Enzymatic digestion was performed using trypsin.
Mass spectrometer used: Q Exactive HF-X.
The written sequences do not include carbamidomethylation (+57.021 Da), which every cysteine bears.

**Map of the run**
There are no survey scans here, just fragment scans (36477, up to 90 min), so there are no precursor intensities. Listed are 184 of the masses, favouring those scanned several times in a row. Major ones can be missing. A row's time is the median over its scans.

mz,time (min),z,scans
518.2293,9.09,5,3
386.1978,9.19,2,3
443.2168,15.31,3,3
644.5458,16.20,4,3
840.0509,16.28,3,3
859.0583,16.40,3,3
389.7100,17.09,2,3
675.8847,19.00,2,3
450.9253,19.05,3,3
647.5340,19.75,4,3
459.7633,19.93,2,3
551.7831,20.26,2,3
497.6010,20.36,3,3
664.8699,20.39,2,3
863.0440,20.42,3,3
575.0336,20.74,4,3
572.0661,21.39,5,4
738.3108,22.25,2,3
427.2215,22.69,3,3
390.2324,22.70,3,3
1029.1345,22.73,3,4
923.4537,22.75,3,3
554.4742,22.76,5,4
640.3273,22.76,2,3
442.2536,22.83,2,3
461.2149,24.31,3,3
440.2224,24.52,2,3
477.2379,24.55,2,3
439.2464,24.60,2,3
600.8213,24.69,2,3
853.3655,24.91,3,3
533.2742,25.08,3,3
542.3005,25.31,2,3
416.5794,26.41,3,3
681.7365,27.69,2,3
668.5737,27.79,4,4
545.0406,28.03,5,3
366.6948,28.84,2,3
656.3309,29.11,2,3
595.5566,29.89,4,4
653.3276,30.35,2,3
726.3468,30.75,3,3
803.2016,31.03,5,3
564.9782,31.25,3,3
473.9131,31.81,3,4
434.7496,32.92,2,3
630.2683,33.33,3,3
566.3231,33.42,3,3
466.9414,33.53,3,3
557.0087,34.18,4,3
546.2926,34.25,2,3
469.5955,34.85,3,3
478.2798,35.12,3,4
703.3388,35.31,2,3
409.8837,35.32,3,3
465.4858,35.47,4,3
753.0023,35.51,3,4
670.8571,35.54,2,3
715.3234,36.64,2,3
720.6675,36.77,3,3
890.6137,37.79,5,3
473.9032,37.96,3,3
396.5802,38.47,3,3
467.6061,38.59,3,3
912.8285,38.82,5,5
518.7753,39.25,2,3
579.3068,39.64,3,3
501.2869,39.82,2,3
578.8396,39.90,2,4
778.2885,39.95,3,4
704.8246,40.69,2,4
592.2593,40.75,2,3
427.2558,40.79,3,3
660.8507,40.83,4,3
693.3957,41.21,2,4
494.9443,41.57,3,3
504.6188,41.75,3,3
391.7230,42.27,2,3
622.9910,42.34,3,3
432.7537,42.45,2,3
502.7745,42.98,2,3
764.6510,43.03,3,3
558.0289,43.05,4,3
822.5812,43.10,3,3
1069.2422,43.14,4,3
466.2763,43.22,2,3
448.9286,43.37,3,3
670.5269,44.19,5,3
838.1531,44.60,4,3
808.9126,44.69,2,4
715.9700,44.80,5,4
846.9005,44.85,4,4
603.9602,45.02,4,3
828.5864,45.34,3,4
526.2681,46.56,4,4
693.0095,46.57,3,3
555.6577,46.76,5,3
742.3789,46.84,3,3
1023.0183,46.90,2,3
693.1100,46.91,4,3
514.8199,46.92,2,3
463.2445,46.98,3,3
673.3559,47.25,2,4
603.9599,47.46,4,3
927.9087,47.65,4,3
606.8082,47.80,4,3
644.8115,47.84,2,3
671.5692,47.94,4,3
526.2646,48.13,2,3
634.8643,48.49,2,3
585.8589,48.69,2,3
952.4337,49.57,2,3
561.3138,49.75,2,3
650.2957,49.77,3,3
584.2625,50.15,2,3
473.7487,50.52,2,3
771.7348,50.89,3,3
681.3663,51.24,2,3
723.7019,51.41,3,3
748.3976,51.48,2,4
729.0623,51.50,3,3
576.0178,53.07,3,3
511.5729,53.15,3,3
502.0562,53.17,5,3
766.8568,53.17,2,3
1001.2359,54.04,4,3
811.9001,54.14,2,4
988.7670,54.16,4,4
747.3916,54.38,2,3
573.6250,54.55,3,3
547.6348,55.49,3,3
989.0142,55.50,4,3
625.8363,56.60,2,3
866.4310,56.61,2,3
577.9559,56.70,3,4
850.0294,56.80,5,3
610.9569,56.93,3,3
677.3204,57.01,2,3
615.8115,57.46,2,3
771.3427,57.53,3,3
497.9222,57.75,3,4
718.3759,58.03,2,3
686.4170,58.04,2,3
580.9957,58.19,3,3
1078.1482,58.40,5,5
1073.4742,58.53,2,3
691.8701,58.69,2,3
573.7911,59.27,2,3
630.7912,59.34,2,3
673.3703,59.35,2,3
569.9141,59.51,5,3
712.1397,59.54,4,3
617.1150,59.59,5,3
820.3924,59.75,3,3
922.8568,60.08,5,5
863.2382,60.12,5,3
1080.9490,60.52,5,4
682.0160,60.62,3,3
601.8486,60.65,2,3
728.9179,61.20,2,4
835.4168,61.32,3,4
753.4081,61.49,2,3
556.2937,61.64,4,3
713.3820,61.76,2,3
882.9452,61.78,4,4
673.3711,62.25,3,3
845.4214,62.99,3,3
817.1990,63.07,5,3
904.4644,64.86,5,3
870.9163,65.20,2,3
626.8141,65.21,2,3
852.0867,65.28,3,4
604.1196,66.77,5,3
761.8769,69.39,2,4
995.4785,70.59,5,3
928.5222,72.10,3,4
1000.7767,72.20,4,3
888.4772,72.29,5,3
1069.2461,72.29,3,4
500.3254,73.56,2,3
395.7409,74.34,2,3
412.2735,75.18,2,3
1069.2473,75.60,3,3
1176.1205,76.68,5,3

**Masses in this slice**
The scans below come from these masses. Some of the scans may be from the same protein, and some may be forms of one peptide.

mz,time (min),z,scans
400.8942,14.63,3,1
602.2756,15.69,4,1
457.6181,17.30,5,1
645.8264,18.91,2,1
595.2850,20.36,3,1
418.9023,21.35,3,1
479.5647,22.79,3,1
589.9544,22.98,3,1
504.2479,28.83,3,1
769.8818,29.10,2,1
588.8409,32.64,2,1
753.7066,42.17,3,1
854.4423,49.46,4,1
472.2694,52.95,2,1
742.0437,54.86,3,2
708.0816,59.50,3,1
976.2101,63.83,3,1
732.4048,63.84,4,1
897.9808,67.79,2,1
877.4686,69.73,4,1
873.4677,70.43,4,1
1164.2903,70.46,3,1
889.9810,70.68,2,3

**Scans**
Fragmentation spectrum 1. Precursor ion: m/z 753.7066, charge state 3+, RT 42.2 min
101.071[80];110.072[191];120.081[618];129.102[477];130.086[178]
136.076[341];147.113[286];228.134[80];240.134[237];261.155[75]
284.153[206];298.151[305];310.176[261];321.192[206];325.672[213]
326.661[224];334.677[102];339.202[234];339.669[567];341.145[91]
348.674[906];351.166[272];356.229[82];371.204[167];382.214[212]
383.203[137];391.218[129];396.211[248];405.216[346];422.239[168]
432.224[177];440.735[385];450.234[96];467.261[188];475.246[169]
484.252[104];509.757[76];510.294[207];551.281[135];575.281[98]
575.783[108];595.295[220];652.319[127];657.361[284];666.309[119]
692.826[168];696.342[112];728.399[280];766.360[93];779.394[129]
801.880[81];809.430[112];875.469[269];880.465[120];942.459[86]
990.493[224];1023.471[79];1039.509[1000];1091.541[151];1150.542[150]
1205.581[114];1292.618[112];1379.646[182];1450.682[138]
Ions assigned: 147.113 [y(1)]; 310.176 [y(2)]; 510.294 [y(4)]; 657.361 [y(5)]; 728.399 [y(6)]; 875.469 [y(7)]; 990.493 [y(8)]; 1091.541 [y(9)]; 1205.581 [y(10)]; 1292.618 [y(11)]; 1379.646 [y(12)]; 1450.682 [y(13)]; 371.204 [b(3)]; 595.295 [b(5)]; 298.151 [b(5)(2+)]; 696.342 [b(6)]; 348.674 [b(6)(2+)]; 809.430 [b(7)]; 405.216 [b(7)(2+)]; 880.465 [b(8)]; 440.735 [b(8)(2+)]; 484.252 [b(9)(2+)]; 692.826 [b(13)(2+)]; 766.360 [b(14)(2+)]; 801.880 [b(15)(2+)]; 129.102 [y(1)-18]; 130.086 [y(1)-17]; 120.081 [b(2)-17(2+)]; 339.669 [b(6)-18(2+)]; 396.211 [b(7)-18(2+)]; 432.224 [b(8)-17(2+)]; 475.246 [b(9)-18(2+)]; 575.783 [b(11)-18(2+)]; 110.072 [immonium H]; 136.076 [immonium Y]
Peptide call: RVDSHTLASSNTDFAFSLYK - confident

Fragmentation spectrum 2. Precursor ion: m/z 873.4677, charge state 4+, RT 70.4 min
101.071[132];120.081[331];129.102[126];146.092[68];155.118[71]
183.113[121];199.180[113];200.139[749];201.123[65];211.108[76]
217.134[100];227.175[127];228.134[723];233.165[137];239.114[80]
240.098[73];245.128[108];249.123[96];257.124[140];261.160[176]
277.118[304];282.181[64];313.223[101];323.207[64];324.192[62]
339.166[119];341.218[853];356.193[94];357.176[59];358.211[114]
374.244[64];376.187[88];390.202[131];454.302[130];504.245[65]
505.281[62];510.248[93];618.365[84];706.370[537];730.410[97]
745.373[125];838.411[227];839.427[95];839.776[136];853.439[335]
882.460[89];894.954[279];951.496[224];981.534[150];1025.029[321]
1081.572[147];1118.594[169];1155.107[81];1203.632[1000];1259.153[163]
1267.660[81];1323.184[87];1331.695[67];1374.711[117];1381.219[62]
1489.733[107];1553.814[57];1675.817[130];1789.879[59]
Ions assigned: 510.248 [y(4)]; 706.370 [y(6)]; 853.439 [y(7)]; 981.534 [y(8)]; 1118.594 [y(9)]; 1374.711 [y(11)]; 1489.733 [y(12)]; 745.373 [y(12)(2+)]; 1675.817 [y(13)]; 838.411 [y(13)(2+)]; 894.954 [y(14)(2+)]; 951.496 [y(15)(2+)]; 1025.029 [y(16)(2+)]; 1081.572 [y(17)(2+)]; 1155.107 [y(18)(2+)]; 1203.632 [y(19)(2+)]; 1267.660 [y(20)(2+)]; 1331.695 [y(21)(2+)]; 1381.219 [y(22)(2+)]; 228.134 [b(2)]; 341.218 [b(3)]; 454.302 [b(4)]; 730.410 [b(6)]; 1259.153 [y(20)-17(2+)]; 1323.184 [y(21)-17(2+)]; 211.108 [b(2)-17]; 323.207 [b(3)-18]; 324.192 [b(3)-17]; 200.139 [a(2)]; 313.223 [a(3)]; 199.180 [internal-LL-28]; 217.134 [internal-PF-28]; 227.175 [internal-LL]; 233.165 [internal-LF-28]; 245.128 [internal-PF]; 249.123 [internal-FE-28]; 257.124 [internal-QQ]; 261.160 [internal-LF]; 277.118 [internal-FE]; 339.166 [internal-EVQ-18]; 356.193 [internal-VQQ]; 357.176 [internal-EVQ]; 358.211 [internal-PFL]; 374.244 [internal-LLF]; 376.187 [internal-FEV]; 390.202 [internal-LFE]; 504.245 [internal-FEVQ]; 505.281 [internal-PFLF]; 618.365 [internal-PFLFL]; 101.071 [immonium Q]; 120.081 [immonium F]
Peptide call: NLLLFEVQQPFLFLLWDQQHKFPVFMGR - confident

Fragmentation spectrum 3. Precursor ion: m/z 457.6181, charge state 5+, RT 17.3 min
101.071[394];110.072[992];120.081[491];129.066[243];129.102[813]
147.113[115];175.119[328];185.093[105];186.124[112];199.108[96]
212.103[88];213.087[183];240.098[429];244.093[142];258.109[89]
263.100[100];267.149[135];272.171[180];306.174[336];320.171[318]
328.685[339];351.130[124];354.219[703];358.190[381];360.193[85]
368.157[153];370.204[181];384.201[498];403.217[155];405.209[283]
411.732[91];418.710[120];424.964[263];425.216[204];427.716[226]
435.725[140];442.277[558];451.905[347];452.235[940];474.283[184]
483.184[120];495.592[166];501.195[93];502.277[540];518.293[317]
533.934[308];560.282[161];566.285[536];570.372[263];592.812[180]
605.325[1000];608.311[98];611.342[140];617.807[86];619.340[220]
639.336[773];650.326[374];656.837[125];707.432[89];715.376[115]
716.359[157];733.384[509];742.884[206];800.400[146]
Ions assigned: 175.119 [y(1)]; 272.171 [y(2)]; 442.277 [y(4)]; 570.372 [y(5)]; 707.432 [y(6)]; 354.219 [y(6)(2+)]; 411.732 [y(7)(2+)]; 592.812 [y(10)(2+)]; 650.326 [y(11)(2+)]; 742.884 [y(13)(2+)]; 495.592 [y(13)(3+)]; 800.400 [y(14)(2+)]; 533.934 [y(14)(3+)]; 566.285 [y(15)(3+)]; 258.109 [b(2)]; 501.195 [b(4)]; 403.217 [y(7)-17(2+)]; 240.098 [b(2)-18]; 368.157 [b(3)-18]; 483.184 [b(4)-18]; 101.071 [immonium Q]; 110.072 [immonium H]; 120.081 [immonium F]
Peptide call: EQQDSPDGKDSFQDHKGLPR - confident
Probable co-eluting peptide: RPTFHQSLTER [z=3] - 405.209 [y(3)]; 502.277 [b(4)]; 518.293 [y(4)]; 605.325 [y(5)]; 639.336 [b(5)]; 733.384 [y(6)]

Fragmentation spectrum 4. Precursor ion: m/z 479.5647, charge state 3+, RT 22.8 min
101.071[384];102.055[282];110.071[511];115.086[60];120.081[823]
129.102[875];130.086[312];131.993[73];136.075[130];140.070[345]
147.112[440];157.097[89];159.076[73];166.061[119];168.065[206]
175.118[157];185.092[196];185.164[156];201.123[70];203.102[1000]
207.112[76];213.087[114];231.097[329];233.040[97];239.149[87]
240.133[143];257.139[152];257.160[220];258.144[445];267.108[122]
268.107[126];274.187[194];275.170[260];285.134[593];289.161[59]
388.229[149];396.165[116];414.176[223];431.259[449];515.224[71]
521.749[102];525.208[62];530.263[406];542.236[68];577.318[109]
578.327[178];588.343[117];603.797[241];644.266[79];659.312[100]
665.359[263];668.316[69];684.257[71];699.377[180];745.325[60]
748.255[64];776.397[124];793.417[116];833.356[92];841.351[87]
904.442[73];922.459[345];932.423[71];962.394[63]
Ions assigned: 147.112 [y(1)]; 275.170 [y(2)]; 431.259 [y(4)]; 578.327 [y(5)]; 665.359 [y(6)]; 793.417 [y(7)]; 922.459 [y(8)]; 530.263 [y(9)(2+)]; 603.797 [y(10)(2+)]; 668.316 [y(11)(2+)]; 231.097 [b(2)]; 515.224 [b(4)]; 644.266 [b(5)]; 129.102 [y(1)-18]; 130.086 [y(1)-17]; 257.160 [y(2)-18]; 258.144 [y(2)-17]; 776.397 [y(7)-17]; 904.442 [y(8)-18]; 521.749 [y(9)-17(2+)]; 659.312 [y(11)-18(2+)]; 213.087 [b(2)-18]; 841.351 [b(7)-18]; 203.102 [a(2)]; 157.097 [internal-GV]; 257.139 [internal-FH-28]; 267.108 [internal-HE]; 285.134 [internal-FH]; 396.165 [internal-EFH-18]; 414.176 [internal-EFH]; 542.236 [internal-FHEQ]; 101.071 [immonium Q]; 102.055 [immonium E]; 110.071 [immonium H]; 120.081 [immonium F]
Peptide call: TEFHEQSFGVQK - confident

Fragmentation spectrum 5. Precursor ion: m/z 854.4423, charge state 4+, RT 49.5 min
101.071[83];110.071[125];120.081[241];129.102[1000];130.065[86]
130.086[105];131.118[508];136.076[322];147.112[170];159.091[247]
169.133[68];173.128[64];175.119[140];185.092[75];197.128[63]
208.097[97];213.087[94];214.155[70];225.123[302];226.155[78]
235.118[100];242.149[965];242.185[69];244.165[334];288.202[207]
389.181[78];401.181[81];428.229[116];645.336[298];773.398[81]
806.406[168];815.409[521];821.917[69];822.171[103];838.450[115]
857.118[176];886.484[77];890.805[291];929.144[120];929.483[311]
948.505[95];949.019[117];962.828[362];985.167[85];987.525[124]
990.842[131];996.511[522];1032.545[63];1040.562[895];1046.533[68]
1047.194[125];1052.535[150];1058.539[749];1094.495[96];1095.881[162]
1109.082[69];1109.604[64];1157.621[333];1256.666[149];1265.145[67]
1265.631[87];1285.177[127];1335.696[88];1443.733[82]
Ions assigned: 175.119 [y(1)]; 288.202 [y(2)]; 645.336 [y(5)]; 773.398 [y(6)]; 886.484 [y(7)]; 987.525 [y(8)]; 948.505 [y(17)(2+)]; 1040.562 [y(19)(2+)]; 1109.082 [y(20)(2+)]; 1157.621 [y(21)(2+)]; 1256.666 [y(23)(2+)]; 1285.177 [y(24)(2+)]; 857.118 [y(24)(3+)]; 1335.696 [y(25)(2+)]; 890.805 [y(25)(3+)]; 929.144 [y(26)(3+)]; 1443.733 [y(27)(2+)]; 962.828 [y(27)(3+)]; 996.511 [y(28)(3+)]; 1058.539 [y(29)(3+)]; 242.149 [b(2)]; 428.229 [b(3)]; 1265.145 [b(24)(2+)]; 225.123 [b(2)-17]; 214.155 [a(2)]; 169.133 [internal-PV-28]; 185.092 [internal-PS]; 197.128 [internal-PV]; 235.118 [internal-PH]; 389.181 [internal-WTT]; 101.071 [immonium Q]; 110.071 [immonium H]; 159.091 [immonium W]; 929.483 [y(26)(3+) isotope]
Peptide call: LQWTTDTGPTPHPSPSRPVSATITLQPMEIR - confident

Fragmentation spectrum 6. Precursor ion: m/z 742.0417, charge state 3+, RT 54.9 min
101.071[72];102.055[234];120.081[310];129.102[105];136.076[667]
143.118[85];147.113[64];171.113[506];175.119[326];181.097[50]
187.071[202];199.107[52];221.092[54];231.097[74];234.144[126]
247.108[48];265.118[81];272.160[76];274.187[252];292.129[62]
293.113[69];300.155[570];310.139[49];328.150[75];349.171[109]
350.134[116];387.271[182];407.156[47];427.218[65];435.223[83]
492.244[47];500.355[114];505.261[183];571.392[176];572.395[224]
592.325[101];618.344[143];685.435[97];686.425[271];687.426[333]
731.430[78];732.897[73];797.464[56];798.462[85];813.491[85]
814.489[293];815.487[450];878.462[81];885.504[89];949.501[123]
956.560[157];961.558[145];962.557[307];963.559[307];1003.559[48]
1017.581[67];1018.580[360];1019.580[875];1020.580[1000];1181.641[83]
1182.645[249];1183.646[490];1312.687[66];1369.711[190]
Ions assigned: 147.113 [y(1)]; 234.144 [y(2)]; 349.171 [y(3)]; 505.261 [y(5)]; 618.344 [y(6)]; 731.430 [y(7)]; 878.462 [y(8)]; 949.501 [y(9)]; 129.102 [y(1)-18]; 885.504 [y(9)-64]; 101.071 [immonium Q]; 102.055 [immonium E]; 136.076 [immonium Y]
Peptide call: AAPTEVSLGSAYQAM[+15.9949]ILGVDSK - fairly confident

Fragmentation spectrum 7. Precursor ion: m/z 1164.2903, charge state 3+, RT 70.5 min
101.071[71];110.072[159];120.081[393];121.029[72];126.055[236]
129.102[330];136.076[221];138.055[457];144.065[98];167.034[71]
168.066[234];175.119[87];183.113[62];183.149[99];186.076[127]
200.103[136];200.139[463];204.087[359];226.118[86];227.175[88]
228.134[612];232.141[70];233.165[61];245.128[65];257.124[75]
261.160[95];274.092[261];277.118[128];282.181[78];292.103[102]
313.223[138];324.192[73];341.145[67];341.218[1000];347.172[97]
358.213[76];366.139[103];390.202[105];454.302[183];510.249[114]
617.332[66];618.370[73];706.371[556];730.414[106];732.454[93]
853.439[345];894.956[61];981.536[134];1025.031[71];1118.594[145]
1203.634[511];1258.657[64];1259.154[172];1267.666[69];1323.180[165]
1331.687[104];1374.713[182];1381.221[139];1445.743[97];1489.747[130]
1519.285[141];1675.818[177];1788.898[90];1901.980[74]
Same neutral mass as scan 2, at another charge and at about the same time. The peaks in common include scan 2's y(12), y(13), y(14)(2+), y(16)(2+), y(19)(2+), y(20)(2+), y(21)(2+) and y(22)(2+).
Ions assigned: 175.119 [y(1)]; 232.141 [y(2)]; 510.249 [y(4)]; 706.371 [y(6)]; 853.439 [y(7)]; 981.536 [y(8)]; 1118.594 [y(9)]; 1374.713 [y(11)]; 1489.747 [y(12)]; 1675.818 [y(13)]; 1788.898 [y(14)]; 894.956 [y(14)(2+)]; 1901.980 [y(15)]; 1025.031 [y(16)(2+)]; 1203.634 [y(19)(2+)]; 1267.666 [y(20)(2+)]; 1331.687 [y(21)(2+)]; 1381.221 [y(22)(2+)]; 1445.743 [y(23)(2+)]; 1519.285 [y(24)(2+)]; 228.134 [b(2)]; 341.218 [b(3)]; 454.302 [b(4)]; 730.414 [b(6)]; 1258.657 [y(20)-18(2+)]; 1259.154 [y(20)-17(2+)]; 1323.180 [y(21)-17(2+)]; 324.192 [b(3)-17]; 200.139 [a(2)]; 313.223 [a(3)]; 226.118 [internal-QP]; 227.175 [internal-LL]; 233.165 [internal-LF-28]; 245.128 [internal-PF]; 257.124 [internal-QQ]; 261.160 [internal-LF]; 277.118 [internal-FE]; 358.213 [internal-PFL]; 390.202 [internal-LFE]; 618.370 [internal-PFLFL]; 101.071 [immonium Q]; 110.072 [immonium H]; 120.081 [immonium F]
Peptide call: NLLLFEVQQPFLFLLWDQQHKFPVFMGR - confident

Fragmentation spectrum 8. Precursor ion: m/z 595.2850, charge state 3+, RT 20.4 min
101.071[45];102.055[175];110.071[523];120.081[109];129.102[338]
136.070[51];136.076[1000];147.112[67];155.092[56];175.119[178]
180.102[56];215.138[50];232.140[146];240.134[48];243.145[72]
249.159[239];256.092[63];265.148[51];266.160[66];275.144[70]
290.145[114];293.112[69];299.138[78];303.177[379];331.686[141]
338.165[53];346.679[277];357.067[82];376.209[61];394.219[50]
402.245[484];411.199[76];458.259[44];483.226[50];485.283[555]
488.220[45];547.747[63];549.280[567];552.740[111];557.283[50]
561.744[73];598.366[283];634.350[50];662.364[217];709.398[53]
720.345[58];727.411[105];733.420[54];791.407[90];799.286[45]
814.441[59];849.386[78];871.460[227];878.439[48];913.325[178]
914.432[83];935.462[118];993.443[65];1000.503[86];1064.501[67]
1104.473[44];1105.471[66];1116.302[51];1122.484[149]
Ions assigned: 175.119 [y(1)]; 232.140 [y(2)]; 303.177 [y(3)]; 402.245 [y(4)]; 549.280 [y(5)]; 275.144 [y(5)(2+)]; 662.364 [y(6)]; 331.686 [y(6)(2+)]; 791.407 [y(7)]; 878.439 [y(8)]; 935.462 [y(9)]; 1064.501 [y(10)]; 266.160 [b(2)]; 394.219 [b(3)]; 557.283 [b(4)]; 720.345 [b(5)]; 849.386 [b(6)]; 993.443 [b(8)]; 1122.484 [b(9)]; 561.744 [b(9)(2+)]; 485.283 [y(5)-64]; 243.145 [y(5)-64(2+)]; 598.366 [y(6)-64]; 727.411 [y(7)-64]; 814.441 [y(8)-64]; 871.460 [y(9)-64]; 1000.503 [y(10)-64]; 376.209 [b(3)-18]; 488.220 [b(8)-18(2+)]; 1104.473 [b(9)-18]; 552.740 [b(9)-18(2+)]; 293.112 [internal-YE]; 101.071 [immonium Q]; 102.055 [immonium E]; 110.071 [immonium H]; 136.076 [immonium Y]
Peptide call: HKQYYEGSEIM[+15.9949]VAGR - confident

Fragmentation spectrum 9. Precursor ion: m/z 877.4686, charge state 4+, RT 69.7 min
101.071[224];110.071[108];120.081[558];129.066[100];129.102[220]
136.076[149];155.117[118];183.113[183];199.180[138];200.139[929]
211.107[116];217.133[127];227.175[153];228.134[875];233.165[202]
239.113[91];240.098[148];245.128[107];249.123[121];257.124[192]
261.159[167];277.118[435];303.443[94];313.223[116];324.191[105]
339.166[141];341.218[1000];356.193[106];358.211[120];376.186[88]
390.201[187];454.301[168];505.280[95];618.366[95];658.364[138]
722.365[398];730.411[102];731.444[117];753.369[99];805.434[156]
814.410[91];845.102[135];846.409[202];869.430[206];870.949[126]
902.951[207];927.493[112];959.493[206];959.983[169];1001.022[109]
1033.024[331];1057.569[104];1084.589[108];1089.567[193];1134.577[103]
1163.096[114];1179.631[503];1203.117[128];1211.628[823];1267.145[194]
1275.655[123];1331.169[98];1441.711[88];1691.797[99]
Against scan 7, this peptide measures about 16.00 Da heavier. The peaks in common include that scan's b(2), b(3), b(4) and b(6). Moved by the same mass, divided by the ion's charge: that scan's y(6) to 722.365, y(7) to 869.430, y(9) to 1134.577, y(13) to 1691.797, y(14)(2+) to 902.951.
Ions assigned: 722.365 [y(6)]; 869.430 [y(7)]; 1134.577 [y(9)]; 753.369 [y(12)(2+)]; 1691.797 [y(13)]; 846.409 [y(13)(2+)]; 902.951 [y(14)(2+)]; 959.493 [y(15)(2+)]; 1033.024 [y(16)(2+)]; 1089.567 [y(17)(2+)]; 1163.096 [y(18)(2+)]; 1211.628 [y(19)(2+)]; 1275.655 [y(20)(2+)]; 228.134 [b(2)]; 341.218 [b(3)]; 454.301 [b(4)]; 730.411 [b(6)]; 658.364 [y(6)-64]; 805.434 [y(7)-64]; 814.410 [y(13)-64(2+)]; 870.949 [y(14)-64(2+)]; 927.493 [y(15)-64(2+)]; 1001.022 [y(16)-64(2+)]; 1057.569 [y(17)-64(2+)]; 1179.631 [y(19)-64(2+)]; 1203.117 [y(19)-17(2+)]; 1267.145 [y(20)-17(2+)]; 1331.169 [y(21)-17(2+)]; 211.107 [b(2)-17]; 324.191 [b(3)-17]; 200.139 [a(2)]; 313.223 [a(3)]; 199.180 [internal-LL-28]; 217.133 [internal-PF-28]; 227.175 [internal-LL]; 233.165 [internal-LF-28]; 245.128 [internal-PF]; 249.123 [internal-FE-28]; 257.124 [internal-QQ]; 261.159 [internal-LF]; 277.118 [internal-FE]; 356.193 [internal-VQQ]; 358.211 [internal-PFL]; 376.186 [internal-FEV]; 390.201 [internal-LFE]; 505.280 [internal-PFLF]; 618.366 [internal-PFLFL]; 731.444 [internal-PFLFLL]; 101.071 [immonium Q]; 110.071 [immonium H]; 120.081 [immonium F]
Peptide call: NLLLFEVQQPFLFLLWDQQHKFPVFM[+15.9949]GR - confident

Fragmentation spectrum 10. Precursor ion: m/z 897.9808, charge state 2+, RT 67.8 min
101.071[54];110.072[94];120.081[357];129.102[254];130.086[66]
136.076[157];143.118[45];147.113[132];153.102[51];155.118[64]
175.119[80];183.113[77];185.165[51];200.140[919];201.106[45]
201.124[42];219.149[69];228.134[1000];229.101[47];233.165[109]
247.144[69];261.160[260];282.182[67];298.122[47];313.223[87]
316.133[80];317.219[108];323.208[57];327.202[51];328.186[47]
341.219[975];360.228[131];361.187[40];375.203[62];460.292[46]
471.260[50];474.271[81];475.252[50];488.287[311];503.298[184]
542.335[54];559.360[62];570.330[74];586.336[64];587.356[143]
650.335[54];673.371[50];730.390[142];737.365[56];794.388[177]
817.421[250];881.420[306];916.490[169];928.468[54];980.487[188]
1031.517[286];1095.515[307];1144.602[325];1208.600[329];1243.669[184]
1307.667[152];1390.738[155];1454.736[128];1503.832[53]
Ions assigned: 147.113 [y(1)]; 317.219 [y(3)]; 503.298 [y(4)]; 650.335 [y(5)]; 737.365 [y(6)]; 794.388 [y(7)]; 881.420 [y(8)]; 980.487 [y(9)]; 1095.515 [y(10)]; 1208.600 [y(11)]; 1307.667 [y(12)]; 1454.736 [y(13)]; 228.134 [b(2)]; 341.219 [b(3)]; 488.287 [b(4)]; 587.356 [b(5)]; 129.102 [y(1)-18]; 130.086 [y(1)-17]; 586.336 [y(5)-64]; 673.371 [y(6)-64]; 730.390 [y(7)-64]; 817.421 [y(8)-64]; 916.490 [y(9)-64]; 1031.517 [y(10)-64]; 1144.602 [y(11)-64]; 1243.669 [y(12)-64]; 1390.738 [y(13)-64]; 1503.832 [y(14)-64]; 323.208 [b(3)-18]; 471.260 [b(4)-17]; 570.330 [b(5)-17]; 200.140 [a(2)]; 313.223 [a(3)]; 460.292 [a(4)]; 559.360 [a(5)]; 219.149 [internal-FV-28]; 233.165 [internal-LF-28]; 247.144 [internal-FV]; 261.160 [internal-LF]; 328.186 [internal-VID]; 360.228 [internal-LFV]; 475.252 [internal-FVID]; 120.081 [immonium F]
Peptide call: NILFVIDVSGSM[+15.9949]WGIK - confident

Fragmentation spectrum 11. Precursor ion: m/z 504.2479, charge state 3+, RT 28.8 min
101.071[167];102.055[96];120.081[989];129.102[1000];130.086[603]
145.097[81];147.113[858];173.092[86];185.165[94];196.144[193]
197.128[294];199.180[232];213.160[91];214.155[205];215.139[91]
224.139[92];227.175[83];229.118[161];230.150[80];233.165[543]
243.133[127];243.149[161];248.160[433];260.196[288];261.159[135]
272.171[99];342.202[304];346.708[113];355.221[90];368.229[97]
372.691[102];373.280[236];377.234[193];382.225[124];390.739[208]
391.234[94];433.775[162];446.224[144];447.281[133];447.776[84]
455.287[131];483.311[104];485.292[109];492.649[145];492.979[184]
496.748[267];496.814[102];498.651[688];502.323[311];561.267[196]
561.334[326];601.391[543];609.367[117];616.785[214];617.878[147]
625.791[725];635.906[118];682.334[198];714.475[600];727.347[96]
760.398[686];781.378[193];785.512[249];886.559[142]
Ions assigned: 272.171 [y(2)]; 485.292 [y(4)]; 243.149 [y(4)(2+)]; 372.691 [y(7)(2+)]; 446.224 [y(8)(2+)]; 496.748 [y(9)(2+)]; 561.267 [y(10)(2+)]; 625.791 [y(11)(2+)]; 682.334 [y(12)(2+)]; 261.159 [b(2)]; 727.347 [y(7)-17]; 616.785 [y(11)-18(2+)]; 233.165 [a(2)]; 102.055 [immonium E]; 120.081 [immonium F]
Peptide call: FLEETFGSDGRPR - confident
Probable co-eluting peptide: QIKKQTALVELLK [z=3] - 147.113 [y(1)]; 260.196 [y(2)]; 373.280 [y(3)]; 502.323 [y(4)]; 601.391 [y(5)]; 714.475 [y(6)]; 785.512 [y(7)]; 886.559 [y(8)]

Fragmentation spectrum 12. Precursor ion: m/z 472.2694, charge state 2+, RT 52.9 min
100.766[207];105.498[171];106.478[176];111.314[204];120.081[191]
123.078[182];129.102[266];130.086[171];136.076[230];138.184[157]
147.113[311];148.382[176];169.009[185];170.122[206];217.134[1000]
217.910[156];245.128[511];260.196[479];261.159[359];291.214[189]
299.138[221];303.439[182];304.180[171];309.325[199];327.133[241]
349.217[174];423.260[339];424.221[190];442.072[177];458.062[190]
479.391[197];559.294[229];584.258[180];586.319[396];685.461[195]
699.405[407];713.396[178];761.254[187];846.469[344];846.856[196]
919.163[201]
Ions assigned: 147.113 [y(1)]; 260.196 [y(2)]; 423.260 [y(3)]; 586.319 [y(4)]; 699.405 [y(5)]; 846.469 [y(6)]; 245.128 [b(2)]; 129.102 [y(1)-18]; 130.086 [y(1)-17]; 217.134 [a(2)]; 261.159 [internal-FI]; 299.138 [internal-YY-28]; 327.133 [internal-YY]; 424.221 [internal-FIY]; 120.081 [immonium F]; 136.076 [immonium Y]
Peptide call: PFIYYLK - confident

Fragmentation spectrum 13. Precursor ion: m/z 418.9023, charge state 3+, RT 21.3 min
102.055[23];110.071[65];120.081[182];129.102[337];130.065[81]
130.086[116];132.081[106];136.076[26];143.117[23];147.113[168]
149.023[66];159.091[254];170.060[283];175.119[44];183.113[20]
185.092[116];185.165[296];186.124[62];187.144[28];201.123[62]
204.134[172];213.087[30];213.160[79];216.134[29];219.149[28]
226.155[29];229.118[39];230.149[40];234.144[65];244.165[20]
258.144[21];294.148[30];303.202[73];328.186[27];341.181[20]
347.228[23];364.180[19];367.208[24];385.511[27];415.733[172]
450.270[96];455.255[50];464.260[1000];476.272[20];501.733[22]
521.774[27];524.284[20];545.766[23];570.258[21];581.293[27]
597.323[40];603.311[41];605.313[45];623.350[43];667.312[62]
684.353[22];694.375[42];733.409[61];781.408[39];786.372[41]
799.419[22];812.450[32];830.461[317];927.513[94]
Ions assigned: 147.113 [y(1)]; 234.144 [y(2)]; 347.228 [y(3)]; 476.272 [y(4)]; 605.313 [y(5)]; 733.409 [y(6)]; 367.208 [y(6)(2+)]; 830.461 [y(7)]; 415.733 [y(7)(2+)]; 927.513 [y(8)]; 464.260 [y(8)(2+)]; 521.774 [y(9)(2+)]; 213.160 [b(2)]; 328.186 [b(3)]; 129.102 [y(1)-18]; 130.086 [y(1)-17]; 216.134 [y(2)-18]; 812.450 [y(7)-18]; 455.255 [y(8)-18(2+)]; 185.165 [a(2)]; 183.113 [internal-LS-18]; 185.092 [internal-DP-28]; 201.123 [internal-LS]; 213.087 [internal-DP]; 226.155 [internal-PK]; 229.118 [internal-LD]; 230.149 [internal-KE-28]; 258.144 [internal-KE]; 581.293 [internal-PPKEE]; 597.323 [internal-PKEEL]; 684.353 [internal-PKEELS]; 694.375 [internal-PPKEEL]; 102.055 [immonium E]
Peptide call: VLDPPKEELSK - confident

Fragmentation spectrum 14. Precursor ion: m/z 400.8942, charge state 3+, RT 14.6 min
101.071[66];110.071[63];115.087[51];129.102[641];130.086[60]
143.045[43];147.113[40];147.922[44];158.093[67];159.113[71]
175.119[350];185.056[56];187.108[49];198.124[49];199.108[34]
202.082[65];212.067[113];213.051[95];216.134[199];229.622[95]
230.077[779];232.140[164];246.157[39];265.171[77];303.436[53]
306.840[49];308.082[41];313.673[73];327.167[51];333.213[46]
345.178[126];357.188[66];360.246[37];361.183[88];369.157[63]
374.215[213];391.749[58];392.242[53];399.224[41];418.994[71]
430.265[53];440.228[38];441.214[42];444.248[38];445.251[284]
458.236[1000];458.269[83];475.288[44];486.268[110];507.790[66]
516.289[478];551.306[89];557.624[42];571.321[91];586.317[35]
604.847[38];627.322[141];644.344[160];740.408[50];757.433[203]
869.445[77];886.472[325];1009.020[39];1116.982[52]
Ions assigned: 175.119 [y(1)]; 246.157 [y(2)]; 374.215 [y(3)]; 445.251 [y(4)]; 516.289 [y(5)]; 644.344 [y(6)]; 757.433 [y(7)]; 886.472 [y(8)]; 507.790 [y(9)(2+)]; 551.306 [y(10)(2+)]; 187.108 [b(2)]; 444.248 [b(4)]; 158.093 [y(1)-17]; 357.188 [y(3)-17]; 627.322 [y(6)-17]; 740.408 [y(7)-17]; 869.445 [y(8)-17]; 159.113 [a(2)]; 327.167 [internal-SKE-18]; 345.178 [internal-SKE]; 101.071 [immonium Q]
Peptide call: VSKELQAAQAR - confident

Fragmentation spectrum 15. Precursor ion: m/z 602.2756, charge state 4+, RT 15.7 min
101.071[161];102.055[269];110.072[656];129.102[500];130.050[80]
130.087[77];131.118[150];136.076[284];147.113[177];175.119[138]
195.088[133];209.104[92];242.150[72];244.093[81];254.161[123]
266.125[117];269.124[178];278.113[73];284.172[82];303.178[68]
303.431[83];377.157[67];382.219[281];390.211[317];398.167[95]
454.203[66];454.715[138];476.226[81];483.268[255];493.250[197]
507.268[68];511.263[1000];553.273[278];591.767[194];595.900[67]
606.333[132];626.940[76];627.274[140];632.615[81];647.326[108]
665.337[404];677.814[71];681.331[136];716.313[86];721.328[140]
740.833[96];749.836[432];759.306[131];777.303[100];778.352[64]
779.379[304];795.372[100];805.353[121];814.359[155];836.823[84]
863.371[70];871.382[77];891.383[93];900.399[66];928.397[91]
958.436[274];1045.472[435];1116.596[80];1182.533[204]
Ions assigned: 175.119 [y(1)]; 303.178 [y(2)]; 390.211 [y(3)]; 553.273 [y(4)]; 681.331 [y(5)]; 795.372 [y(6)]; 958.436 [y(7)]; 1045.472 [y(8)]; 1182.533 [y(9)]; 591.767 [y(9)(2+)]; 677.814 [y(11)(2+)]; 721.328 [y(12)(2+)]; 749.836 [y(13)(2+)]; 814.359 [y(14)(2+)]; 871.382 [y(15)(2+)]; 632.615 [y(17)(3+)]; 254.161 [b(2)]; 382.219 [b(4)]; 511.263 [b(5)]; 665.337 [b(7)]; 779.379 [b(8)]; 454.715 [b(9)(2+)]; 778.352 [y(6)-17]; 740.833 [y(13)-18(2+)]; 805.353 [y(14)-18(2+)]; 493.250 [b(5)-18]; 647.326 [b(7)-18]; 716.313 [b(15)-17(2+)]; 483.268 [a(5)]; 209.104 [internal-AH]; 244.093 [internal-NE]; 269.124 [internal-PGN]; 278.113 [internal-YN]; 398.167 [internal-EPGN]; 101.071 [immonium Q]; 102.055 [immonium E]; 110.072 [immonium H]; 136.076 [immonium Y]
Peptide call: RPGAEPGNEGSTAHSYNQYSQR - confident

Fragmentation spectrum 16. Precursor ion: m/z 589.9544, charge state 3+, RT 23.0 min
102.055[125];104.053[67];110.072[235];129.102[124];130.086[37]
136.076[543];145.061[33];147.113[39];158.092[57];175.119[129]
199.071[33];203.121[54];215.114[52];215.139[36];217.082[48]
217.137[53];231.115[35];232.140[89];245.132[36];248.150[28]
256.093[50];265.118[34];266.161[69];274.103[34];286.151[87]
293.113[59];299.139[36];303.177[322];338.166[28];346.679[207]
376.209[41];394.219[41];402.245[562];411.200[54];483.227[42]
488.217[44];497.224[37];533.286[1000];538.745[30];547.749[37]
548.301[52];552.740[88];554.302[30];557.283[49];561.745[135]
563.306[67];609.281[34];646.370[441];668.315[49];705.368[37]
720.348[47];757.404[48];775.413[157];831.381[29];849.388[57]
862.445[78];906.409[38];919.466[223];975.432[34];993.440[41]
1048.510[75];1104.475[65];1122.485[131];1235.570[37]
Against scan 8, this peptide measures about 15.99 Da lighter. The peaks in common include that scan's b(6), b(8), b(9), b(9)(2+), y(1), y(2), y(3) and y(4). Moved by the same mass: that scan's y(5) to 533.286, y(6) to 646.370, y(7) to 775.413, y(8) to 862.445, y(9) to 919.466.
Ions assigned: 175.119 [y(1)]; 232.140 [y(2)]; 303.177 [y(3)]; 402.245 [y(4)]; 533.286 [y(5)]; 646.370 [y(6)]; 775.413 [y(7)]; 862.445 [y(8)]; 919.466 [y(9)]; 1048.510 [y(10)]; 266.161 [b(2)]; 394.219 [b(3)]; 557.283 [b(4)]; 720.348 [b(5)]; 849.388 [b(6)]; 906.409 [b(7)]; 993.440 [b(8)]; 497.224 [b(8)(2+)]; 1122.485 [b(9)]; 561.745 [b(9)(2+)]; 1235.570 [b(10)]; 158.092 [y(1)-17]; 215.114 [y(2)-17]; 286.151 [y(3)-17]; 757.404 [y(7)-18]; 248.150 [b(2)-18]; 376.209 [b(3)-18]; 831.381 [b(6)-18]; 975.432 [b(8)-18]; 488.217 [b(8)-18(2+)]; 1104.475 [b(9)-18]; 552.740 [b(9)-18(2+)]; 609.281 [b(10)-18(2+)]; 145.061 [internal-GS]; 199.071 [internal-SE-18]; 203.121 [internal-MV-28]; 217.082 [internal-SE]; 217.137 [internal-IM-28]; 231.115 [internal-MV]; 245.132 [internal-IM]; 256.093 [internal-EGS-18]; 265.118 [internal-YE-28]; 274.103 [internal-EGS]; 293.113 [internal-YE]; 102.055 [immonium E]; 104.053 [immonium M]; 110.072 [immonium H]; 136.076 [immonium Y]
Peptide call: HKQYYEGSEIMVAGR - confident

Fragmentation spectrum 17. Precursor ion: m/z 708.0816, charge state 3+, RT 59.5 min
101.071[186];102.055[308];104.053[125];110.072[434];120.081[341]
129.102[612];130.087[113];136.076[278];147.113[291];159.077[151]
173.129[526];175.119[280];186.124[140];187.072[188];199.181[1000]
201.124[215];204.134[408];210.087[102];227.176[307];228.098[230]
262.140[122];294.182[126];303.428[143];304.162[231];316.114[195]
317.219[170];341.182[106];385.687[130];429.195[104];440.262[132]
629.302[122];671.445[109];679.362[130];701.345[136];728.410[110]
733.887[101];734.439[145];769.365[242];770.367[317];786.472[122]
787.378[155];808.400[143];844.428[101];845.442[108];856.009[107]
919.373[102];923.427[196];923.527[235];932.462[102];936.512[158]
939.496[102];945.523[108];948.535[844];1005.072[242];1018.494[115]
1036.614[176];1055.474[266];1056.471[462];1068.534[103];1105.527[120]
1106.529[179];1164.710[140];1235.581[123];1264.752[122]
Ions assigned: 147.113 [y(1)]; 204.134 [y(2)]; 317.219 [y(3)]; 671.445 [y(6)]; 786.472 [y(7)]; 923.527 [y(8)]; 1036.614 [y(9)]; 1164.710 [y(10)]; 734.439 [y(13)(2+)]; 948.535 [y(17)(2+)]; 1005.072 [y(18)(2+)]; 227.176 [b(2)]; 129.102 [y(1)-18]; 130.087 [y(1)-17]; 186.124 [y(2)-18]; 199.181 [a(2)]; 316.114 [internal-GEE]; 429.195 [internal-LGEE]; 101.071 [immonium Q]; 102.055 [immonium E]; 110.072 [immonium H]; 120.081 [immonium F]
Peptide call: ILGEELGFVKLHDLQLLGK - confident
Probable co-eluting peptide: HTFSGVASVESSSGEAFHVGK [z=3] - 440.262 [y(4)]; 629.302 [b(6)]; 787.378 [b(8)]; 844.428 [y(8)]; 1018.494 [y(10)]; 1105.527 [y(11)]

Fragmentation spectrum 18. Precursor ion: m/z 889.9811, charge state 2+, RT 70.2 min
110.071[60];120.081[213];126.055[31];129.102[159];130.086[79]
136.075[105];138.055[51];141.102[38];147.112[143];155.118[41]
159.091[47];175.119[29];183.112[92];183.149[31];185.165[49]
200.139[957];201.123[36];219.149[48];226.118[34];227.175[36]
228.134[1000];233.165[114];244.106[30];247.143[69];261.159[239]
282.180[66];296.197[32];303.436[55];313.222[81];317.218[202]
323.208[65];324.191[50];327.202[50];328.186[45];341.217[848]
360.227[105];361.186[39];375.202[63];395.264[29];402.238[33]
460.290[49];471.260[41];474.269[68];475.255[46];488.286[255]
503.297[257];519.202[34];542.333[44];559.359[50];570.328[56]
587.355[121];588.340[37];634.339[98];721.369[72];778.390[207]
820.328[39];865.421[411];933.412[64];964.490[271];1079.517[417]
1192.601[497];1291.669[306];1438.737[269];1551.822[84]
Compared with scan 10, this peptide measures about 16.00 Da lighter. Shared peaks include scan 10's b(2), b(3), b(4), b(5), y(1), y(3) and y(4). Moved by the same mass: scan 10's y(5) to 634.339, y(6) to 721.369, y(7) to 778.390, y(8) to 865.421, y(9) to 964.490.
Ions assigned: 147.112 [y(1)]; 317.218 [y(3)]; 503.297 [y(4)]; 634.339 [y(5)]; 721.369 [y(6)]; 778.390 [y(7)]; 865.421 [y(8)]; 964.490 [y(9)]; 1079.517 [y(10)]; 1192.601 [y(11)]; 1291.669 [y(12)]; 1438.737 [y(13)]; 1551.822 [y(14)]; 228.134 [b(2)]; 341.217 [b(3)]; 488.286 [b(4)]; 587.355 [b(5)]; 129.102 [y(1)-18]; 130.086 [y(1)-17]; 323.208 [b(3)-18]; 324.191 [b(3)-17]; 471.260 [b(4)-17]; 570.328 [b(5)-17]; 200.139 [a(2)]; 313.222 [a(3)]; 460.290 [a(4)]; 559.359 [a(5)]; 219.149 [internal-FV-28]; 227.175 [internal-IL]; 233.165 [internal-LF-28]; 244.106 [internal-WG]; 247.143 [internal-FV]; 261.159 [internal-LF]; 328.186 [internal-VID]; 360.227 [internal-LFV]; 475.255 [internal-FVID]; 120.081 [immonium F]; 159.091 [immonium W]
Peptide call: NILFVIDVSGSMWGIK - confident

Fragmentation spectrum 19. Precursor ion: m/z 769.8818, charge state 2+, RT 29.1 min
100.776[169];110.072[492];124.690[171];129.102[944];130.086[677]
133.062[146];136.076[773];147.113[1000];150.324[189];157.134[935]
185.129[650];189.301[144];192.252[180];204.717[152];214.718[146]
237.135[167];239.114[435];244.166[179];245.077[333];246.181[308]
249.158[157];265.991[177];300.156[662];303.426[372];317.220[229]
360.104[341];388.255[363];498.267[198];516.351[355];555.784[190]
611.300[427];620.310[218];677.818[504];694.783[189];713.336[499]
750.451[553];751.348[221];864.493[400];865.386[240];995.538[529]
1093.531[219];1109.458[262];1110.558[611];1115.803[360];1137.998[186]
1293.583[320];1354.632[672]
Ions assigned: 147.113 [y(1)]; 246.181 [y(2)]; 317.220 [y(3)]; 388.255 [y(4)]; 516.351 [y(5)]; 750.451 [y(7)]; 864.493 [y(8)]; 995.538 [y(9)]; 498.267 [y(9)(2+)]; 1110.558 [y(10)]; 555.784 [y(10)(2+)]; 620.310 [y(11)(2+)]; 1354.632 [y(12)]; 677.818 [y(12)(2+)]; 713.336 [y(13)(2+)]; 185.129 [b(2)]; 300.156 [b(3)]; 1293.583 [b(12)]; 129.102 [y(1)-18]; 130.086 [y(1)-17]; 1093.531 [y(10)-17]; 611.300 [y(11)-18(2+)]; 157.134 [a(2)]; 245.077 [internal-DE]; 360.104 [internal-DED]
Peptide call: LADEDMNSFKAAVK - confident

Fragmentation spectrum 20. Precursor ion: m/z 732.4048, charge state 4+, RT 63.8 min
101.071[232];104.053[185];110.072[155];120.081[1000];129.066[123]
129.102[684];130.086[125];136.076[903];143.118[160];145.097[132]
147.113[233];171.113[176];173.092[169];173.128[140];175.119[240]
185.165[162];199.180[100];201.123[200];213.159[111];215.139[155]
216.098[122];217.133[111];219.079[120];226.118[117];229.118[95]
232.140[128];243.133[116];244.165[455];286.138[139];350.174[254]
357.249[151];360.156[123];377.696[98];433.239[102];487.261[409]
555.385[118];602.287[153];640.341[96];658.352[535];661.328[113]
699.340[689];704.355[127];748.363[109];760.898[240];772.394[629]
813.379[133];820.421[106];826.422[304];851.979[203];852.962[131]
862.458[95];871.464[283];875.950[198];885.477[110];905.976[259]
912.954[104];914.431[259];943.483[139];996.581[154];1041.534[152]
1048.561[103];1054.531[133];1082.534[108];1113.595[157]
Ions assigned: 147.113 [y(1)]; 433.239 [y(4)]; 658.352 [y(6)]; 772.394 [y(7)]; 885.477 [y(8)]; 555.385 [b(5)]; 996.581 [b(10)]; 129.102 [y(1)-18]; 130.086 [y(1)-17]; 640.341 [y(6)-18]; 377.696 [y(7)-18(2+)]; 101.071 [immonium Q]; 120.081 [immonium F]
Peptide call: KTLLVQAGGQIEQISQSFLLNPQGQTK - fairly confident
Probable co-eluting peptide: TPKFFKPAMPFDLMVYVTNPDGSPAR [z=4] - 175.119 [y(1)]; 487.261 [y(5)]; 602.287 [y(6)]; 699.340 [y(7)]; 813.379 [y(8)]; 914.431 [y(9)]; 1048.561 [b(9)]

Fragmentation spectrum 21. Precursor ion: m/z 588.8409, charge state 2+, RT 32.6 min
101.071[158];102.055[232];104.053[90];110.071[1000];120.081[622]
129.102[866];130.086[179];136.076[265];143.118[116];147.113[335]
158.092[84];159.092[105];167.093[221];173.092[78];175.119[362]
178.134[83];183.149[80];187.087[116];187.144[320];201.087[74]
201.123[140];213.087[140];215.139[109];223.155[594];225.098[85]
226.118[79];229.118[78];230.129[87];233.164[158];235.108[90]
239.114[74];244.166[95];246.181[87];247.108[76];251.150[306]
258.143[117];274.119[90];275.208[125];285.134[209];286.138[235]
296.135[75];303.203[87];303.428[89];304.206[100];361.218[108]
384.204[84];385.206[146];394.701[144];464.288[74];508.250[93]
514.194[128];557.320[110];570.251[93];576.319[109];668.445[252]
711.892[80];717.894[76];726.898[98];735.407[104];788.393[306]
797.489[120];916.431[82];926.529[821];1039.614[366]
Ions assigned: 175.119 [y(1)]; 668.445 [y(6)]; 797.489 [y(7)]; 926.529 [y(8)]; 1039.614 [y(9)]; 251.150 [b(2)]; 158.092 [y(1)-17]; 223.155 [a(2)]; 102.055 [immonium E]; 110.071 [immonium H]
Peptide call: HIEEPVALLR - confident

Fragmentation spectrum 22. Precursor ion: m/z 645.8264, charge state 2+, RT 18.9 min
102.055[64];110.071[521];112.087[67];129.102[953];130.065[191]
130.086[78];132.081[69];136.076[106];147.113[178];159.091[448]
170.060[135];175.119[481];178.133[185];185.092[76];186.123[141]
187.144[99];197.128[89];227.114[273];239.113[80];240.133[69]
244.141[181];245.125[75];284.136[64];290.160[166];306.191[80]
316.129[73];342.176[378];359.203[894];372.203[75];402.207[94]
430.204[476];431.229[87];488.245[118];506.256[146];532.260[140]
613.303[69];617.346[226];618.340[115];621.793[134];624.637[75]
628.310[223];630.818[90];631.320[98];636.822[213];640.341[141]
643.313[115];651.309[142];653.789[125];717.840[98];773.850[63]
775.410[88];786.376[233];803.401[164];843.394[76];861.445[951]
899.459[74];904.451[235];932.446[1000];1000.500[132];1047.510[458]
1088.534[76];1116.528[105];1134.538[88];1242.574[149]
Ions assigned: 175.119 [y(1)]; 359.203 [y(3)]; 488.245 [y(4)]; 651.309 [y(5)]; 861.445 [y(7)]; 431.229 [y(7)(2+)]; 1047.510 [y(9)]; 244.141 [b(2)]; 430.204 [b(4)]; 640.341 [b(6)]; 803.401 [b(7)]; 402.207 [b(7)(2+)]; 932.446 [b(8)]; 1116.528 [b(10)]; 245.125 [y(2)-17]; 342.176 [y(3)-17]; 227.114 [b(2)-17]; 284.136 [b(3)-17]; 786.376 [b(7)-17]; 775.410 [a(7)]; 904.451 [a(8)]; 1088.534 [a(10)]; 636.822 [prec-18(2+)]; 185.092 [internal-PS]; 102.055 [immonium E]; 112.087 [immonium R-17]; 136.076 [immonium Y]
Peptide call: SRGEPLYEPSR - confident

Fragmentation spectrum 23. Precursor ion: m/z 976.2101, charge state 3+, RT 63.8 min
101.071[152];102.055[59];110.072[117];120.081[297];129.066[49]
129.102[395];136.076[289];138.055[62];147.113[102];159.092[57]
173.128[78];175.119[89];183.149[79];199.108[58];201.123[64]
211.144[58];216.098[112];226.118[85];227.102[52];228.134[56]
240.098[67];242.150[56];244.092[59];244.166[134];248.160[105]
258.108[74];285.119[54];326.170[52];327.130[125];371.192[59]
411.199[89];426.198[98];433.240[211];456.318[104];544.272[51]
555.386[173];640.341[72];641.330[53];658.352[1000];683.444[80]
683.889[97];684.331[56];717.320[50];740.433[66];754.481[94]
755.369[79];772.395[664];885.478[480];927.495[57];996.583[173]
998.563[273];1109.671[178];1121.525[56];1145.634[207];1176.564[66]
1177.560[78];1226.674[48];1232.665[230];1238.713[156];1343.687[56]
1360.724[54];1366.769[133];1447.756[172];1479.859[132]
The same neutral mass as scan 20, at another charge and at about the same time. Recurring here: scan 20's b(5), b(10), y(1), y(4), y(6), y(7) and y(8).
Ions assigned: 147.113 [y(1)]; 248.160 [y(2)]; 433.240 [y(4)]; 658.352 [y(6)]; 772.395 [y(7)]; 885.478 [y(8)]; 998.563 [y(9)]; 1145.634 [y(10)]; 1232.665 [y(11)]; 1360.724 [y(12)]; 1447.756 [y(13)]; 456.318 [b(4)]; 555.386 [b(5)]; 683.444 [b(6)]; 754.481 [b(7)]; 996.583 [b(10)]; 1109.671 [b(11)]; 1238.713 [b(12)]; 1366.769 [b(13)]; 683.889 [b(13)(2+)]; 1479.859 [b(14)]; 740.433 [b(14)(2+)]; 129.102 [y(1)-18]; 544.272 [y(5)-17]; 640.341 [y(6)-18]; 641.330 [y(6)-17]; 755.369 [y(7)-17]; 1343.687 [y(12)-17]; 129.066 [internal-AG]; 173.128 [internal-IS-28]; 201.123 [internal-IS]; 216.098 [internal-SQ]; 226.118 [internal-PQ]; 228.134 [internal-VQ]; 240.098 [internal-EQ-18]; 242.150 [internal-QI]; 258.108 [internal-EQ]; 371.192 [internal-QIE]; 411.199 [internal-PQGQ]; 101.071 [immonium Q]; 102.055 [immonium E]; 120.081 [immonium F]
Peptide call: KTLLVQAGGQIEQISQSFLLNPQGQTK - confident

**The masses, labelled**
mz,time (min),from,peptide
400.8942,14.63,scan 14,VSKELQAAQAR
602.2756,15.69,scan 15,RPGAEPGNEGSTAHSYNQYSQR
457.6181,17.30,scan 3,EQQDSPDGKDSFQDHKGLPR
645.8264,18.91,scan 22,SRGEPLYEPSR
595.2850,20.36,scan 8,HKQYYEGSEIM[+15.9949]VAGR
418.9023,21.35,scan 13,VLDPPKEELSK
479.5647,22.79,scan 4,TEFHEQSFGVQK
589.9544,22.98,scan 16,HKQYYEGSEIMVAGR
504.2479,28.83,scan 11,FLEETFGSDGRPR
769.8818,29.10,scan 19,LADEDMNSFKAAVK
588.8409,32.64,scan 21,HIEEPVALLR
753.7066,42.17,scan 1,RVDSHTLASSNTDFAFSLYK
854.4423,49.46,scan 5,LQWTTDTGPTPHPSPSRPVSATITLQPMEIR
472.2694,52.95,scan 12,PFIYYLK
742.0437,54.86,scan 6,AAPTEVSLGSAYQAM[+15.9949]ILGVDSK
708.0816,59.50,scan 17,ILGEELGFVKLHDLQLLGK
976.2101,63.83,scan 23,KTLLVQAGGQIEQISQSFLLNPQGQTK
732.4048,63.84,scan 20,KTLLVQAGGQIEQISQSFLLNPQGQTK
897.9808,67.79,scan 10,NILFVIDVSGSM[+15.9949]WGIK
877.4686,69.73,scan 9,NLLLFEVQQPFLFLLWDQQHKFPVFM[+15.9949]GR
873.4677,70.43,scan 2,NLLLFEVQQPFLFLLWDQQHKFPVFMGR
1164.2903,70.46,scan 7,NLLLFEVQQPFLFLLWDQQHKFPVFMGR
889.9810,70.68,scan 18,NILFVIDVSGSMWGIK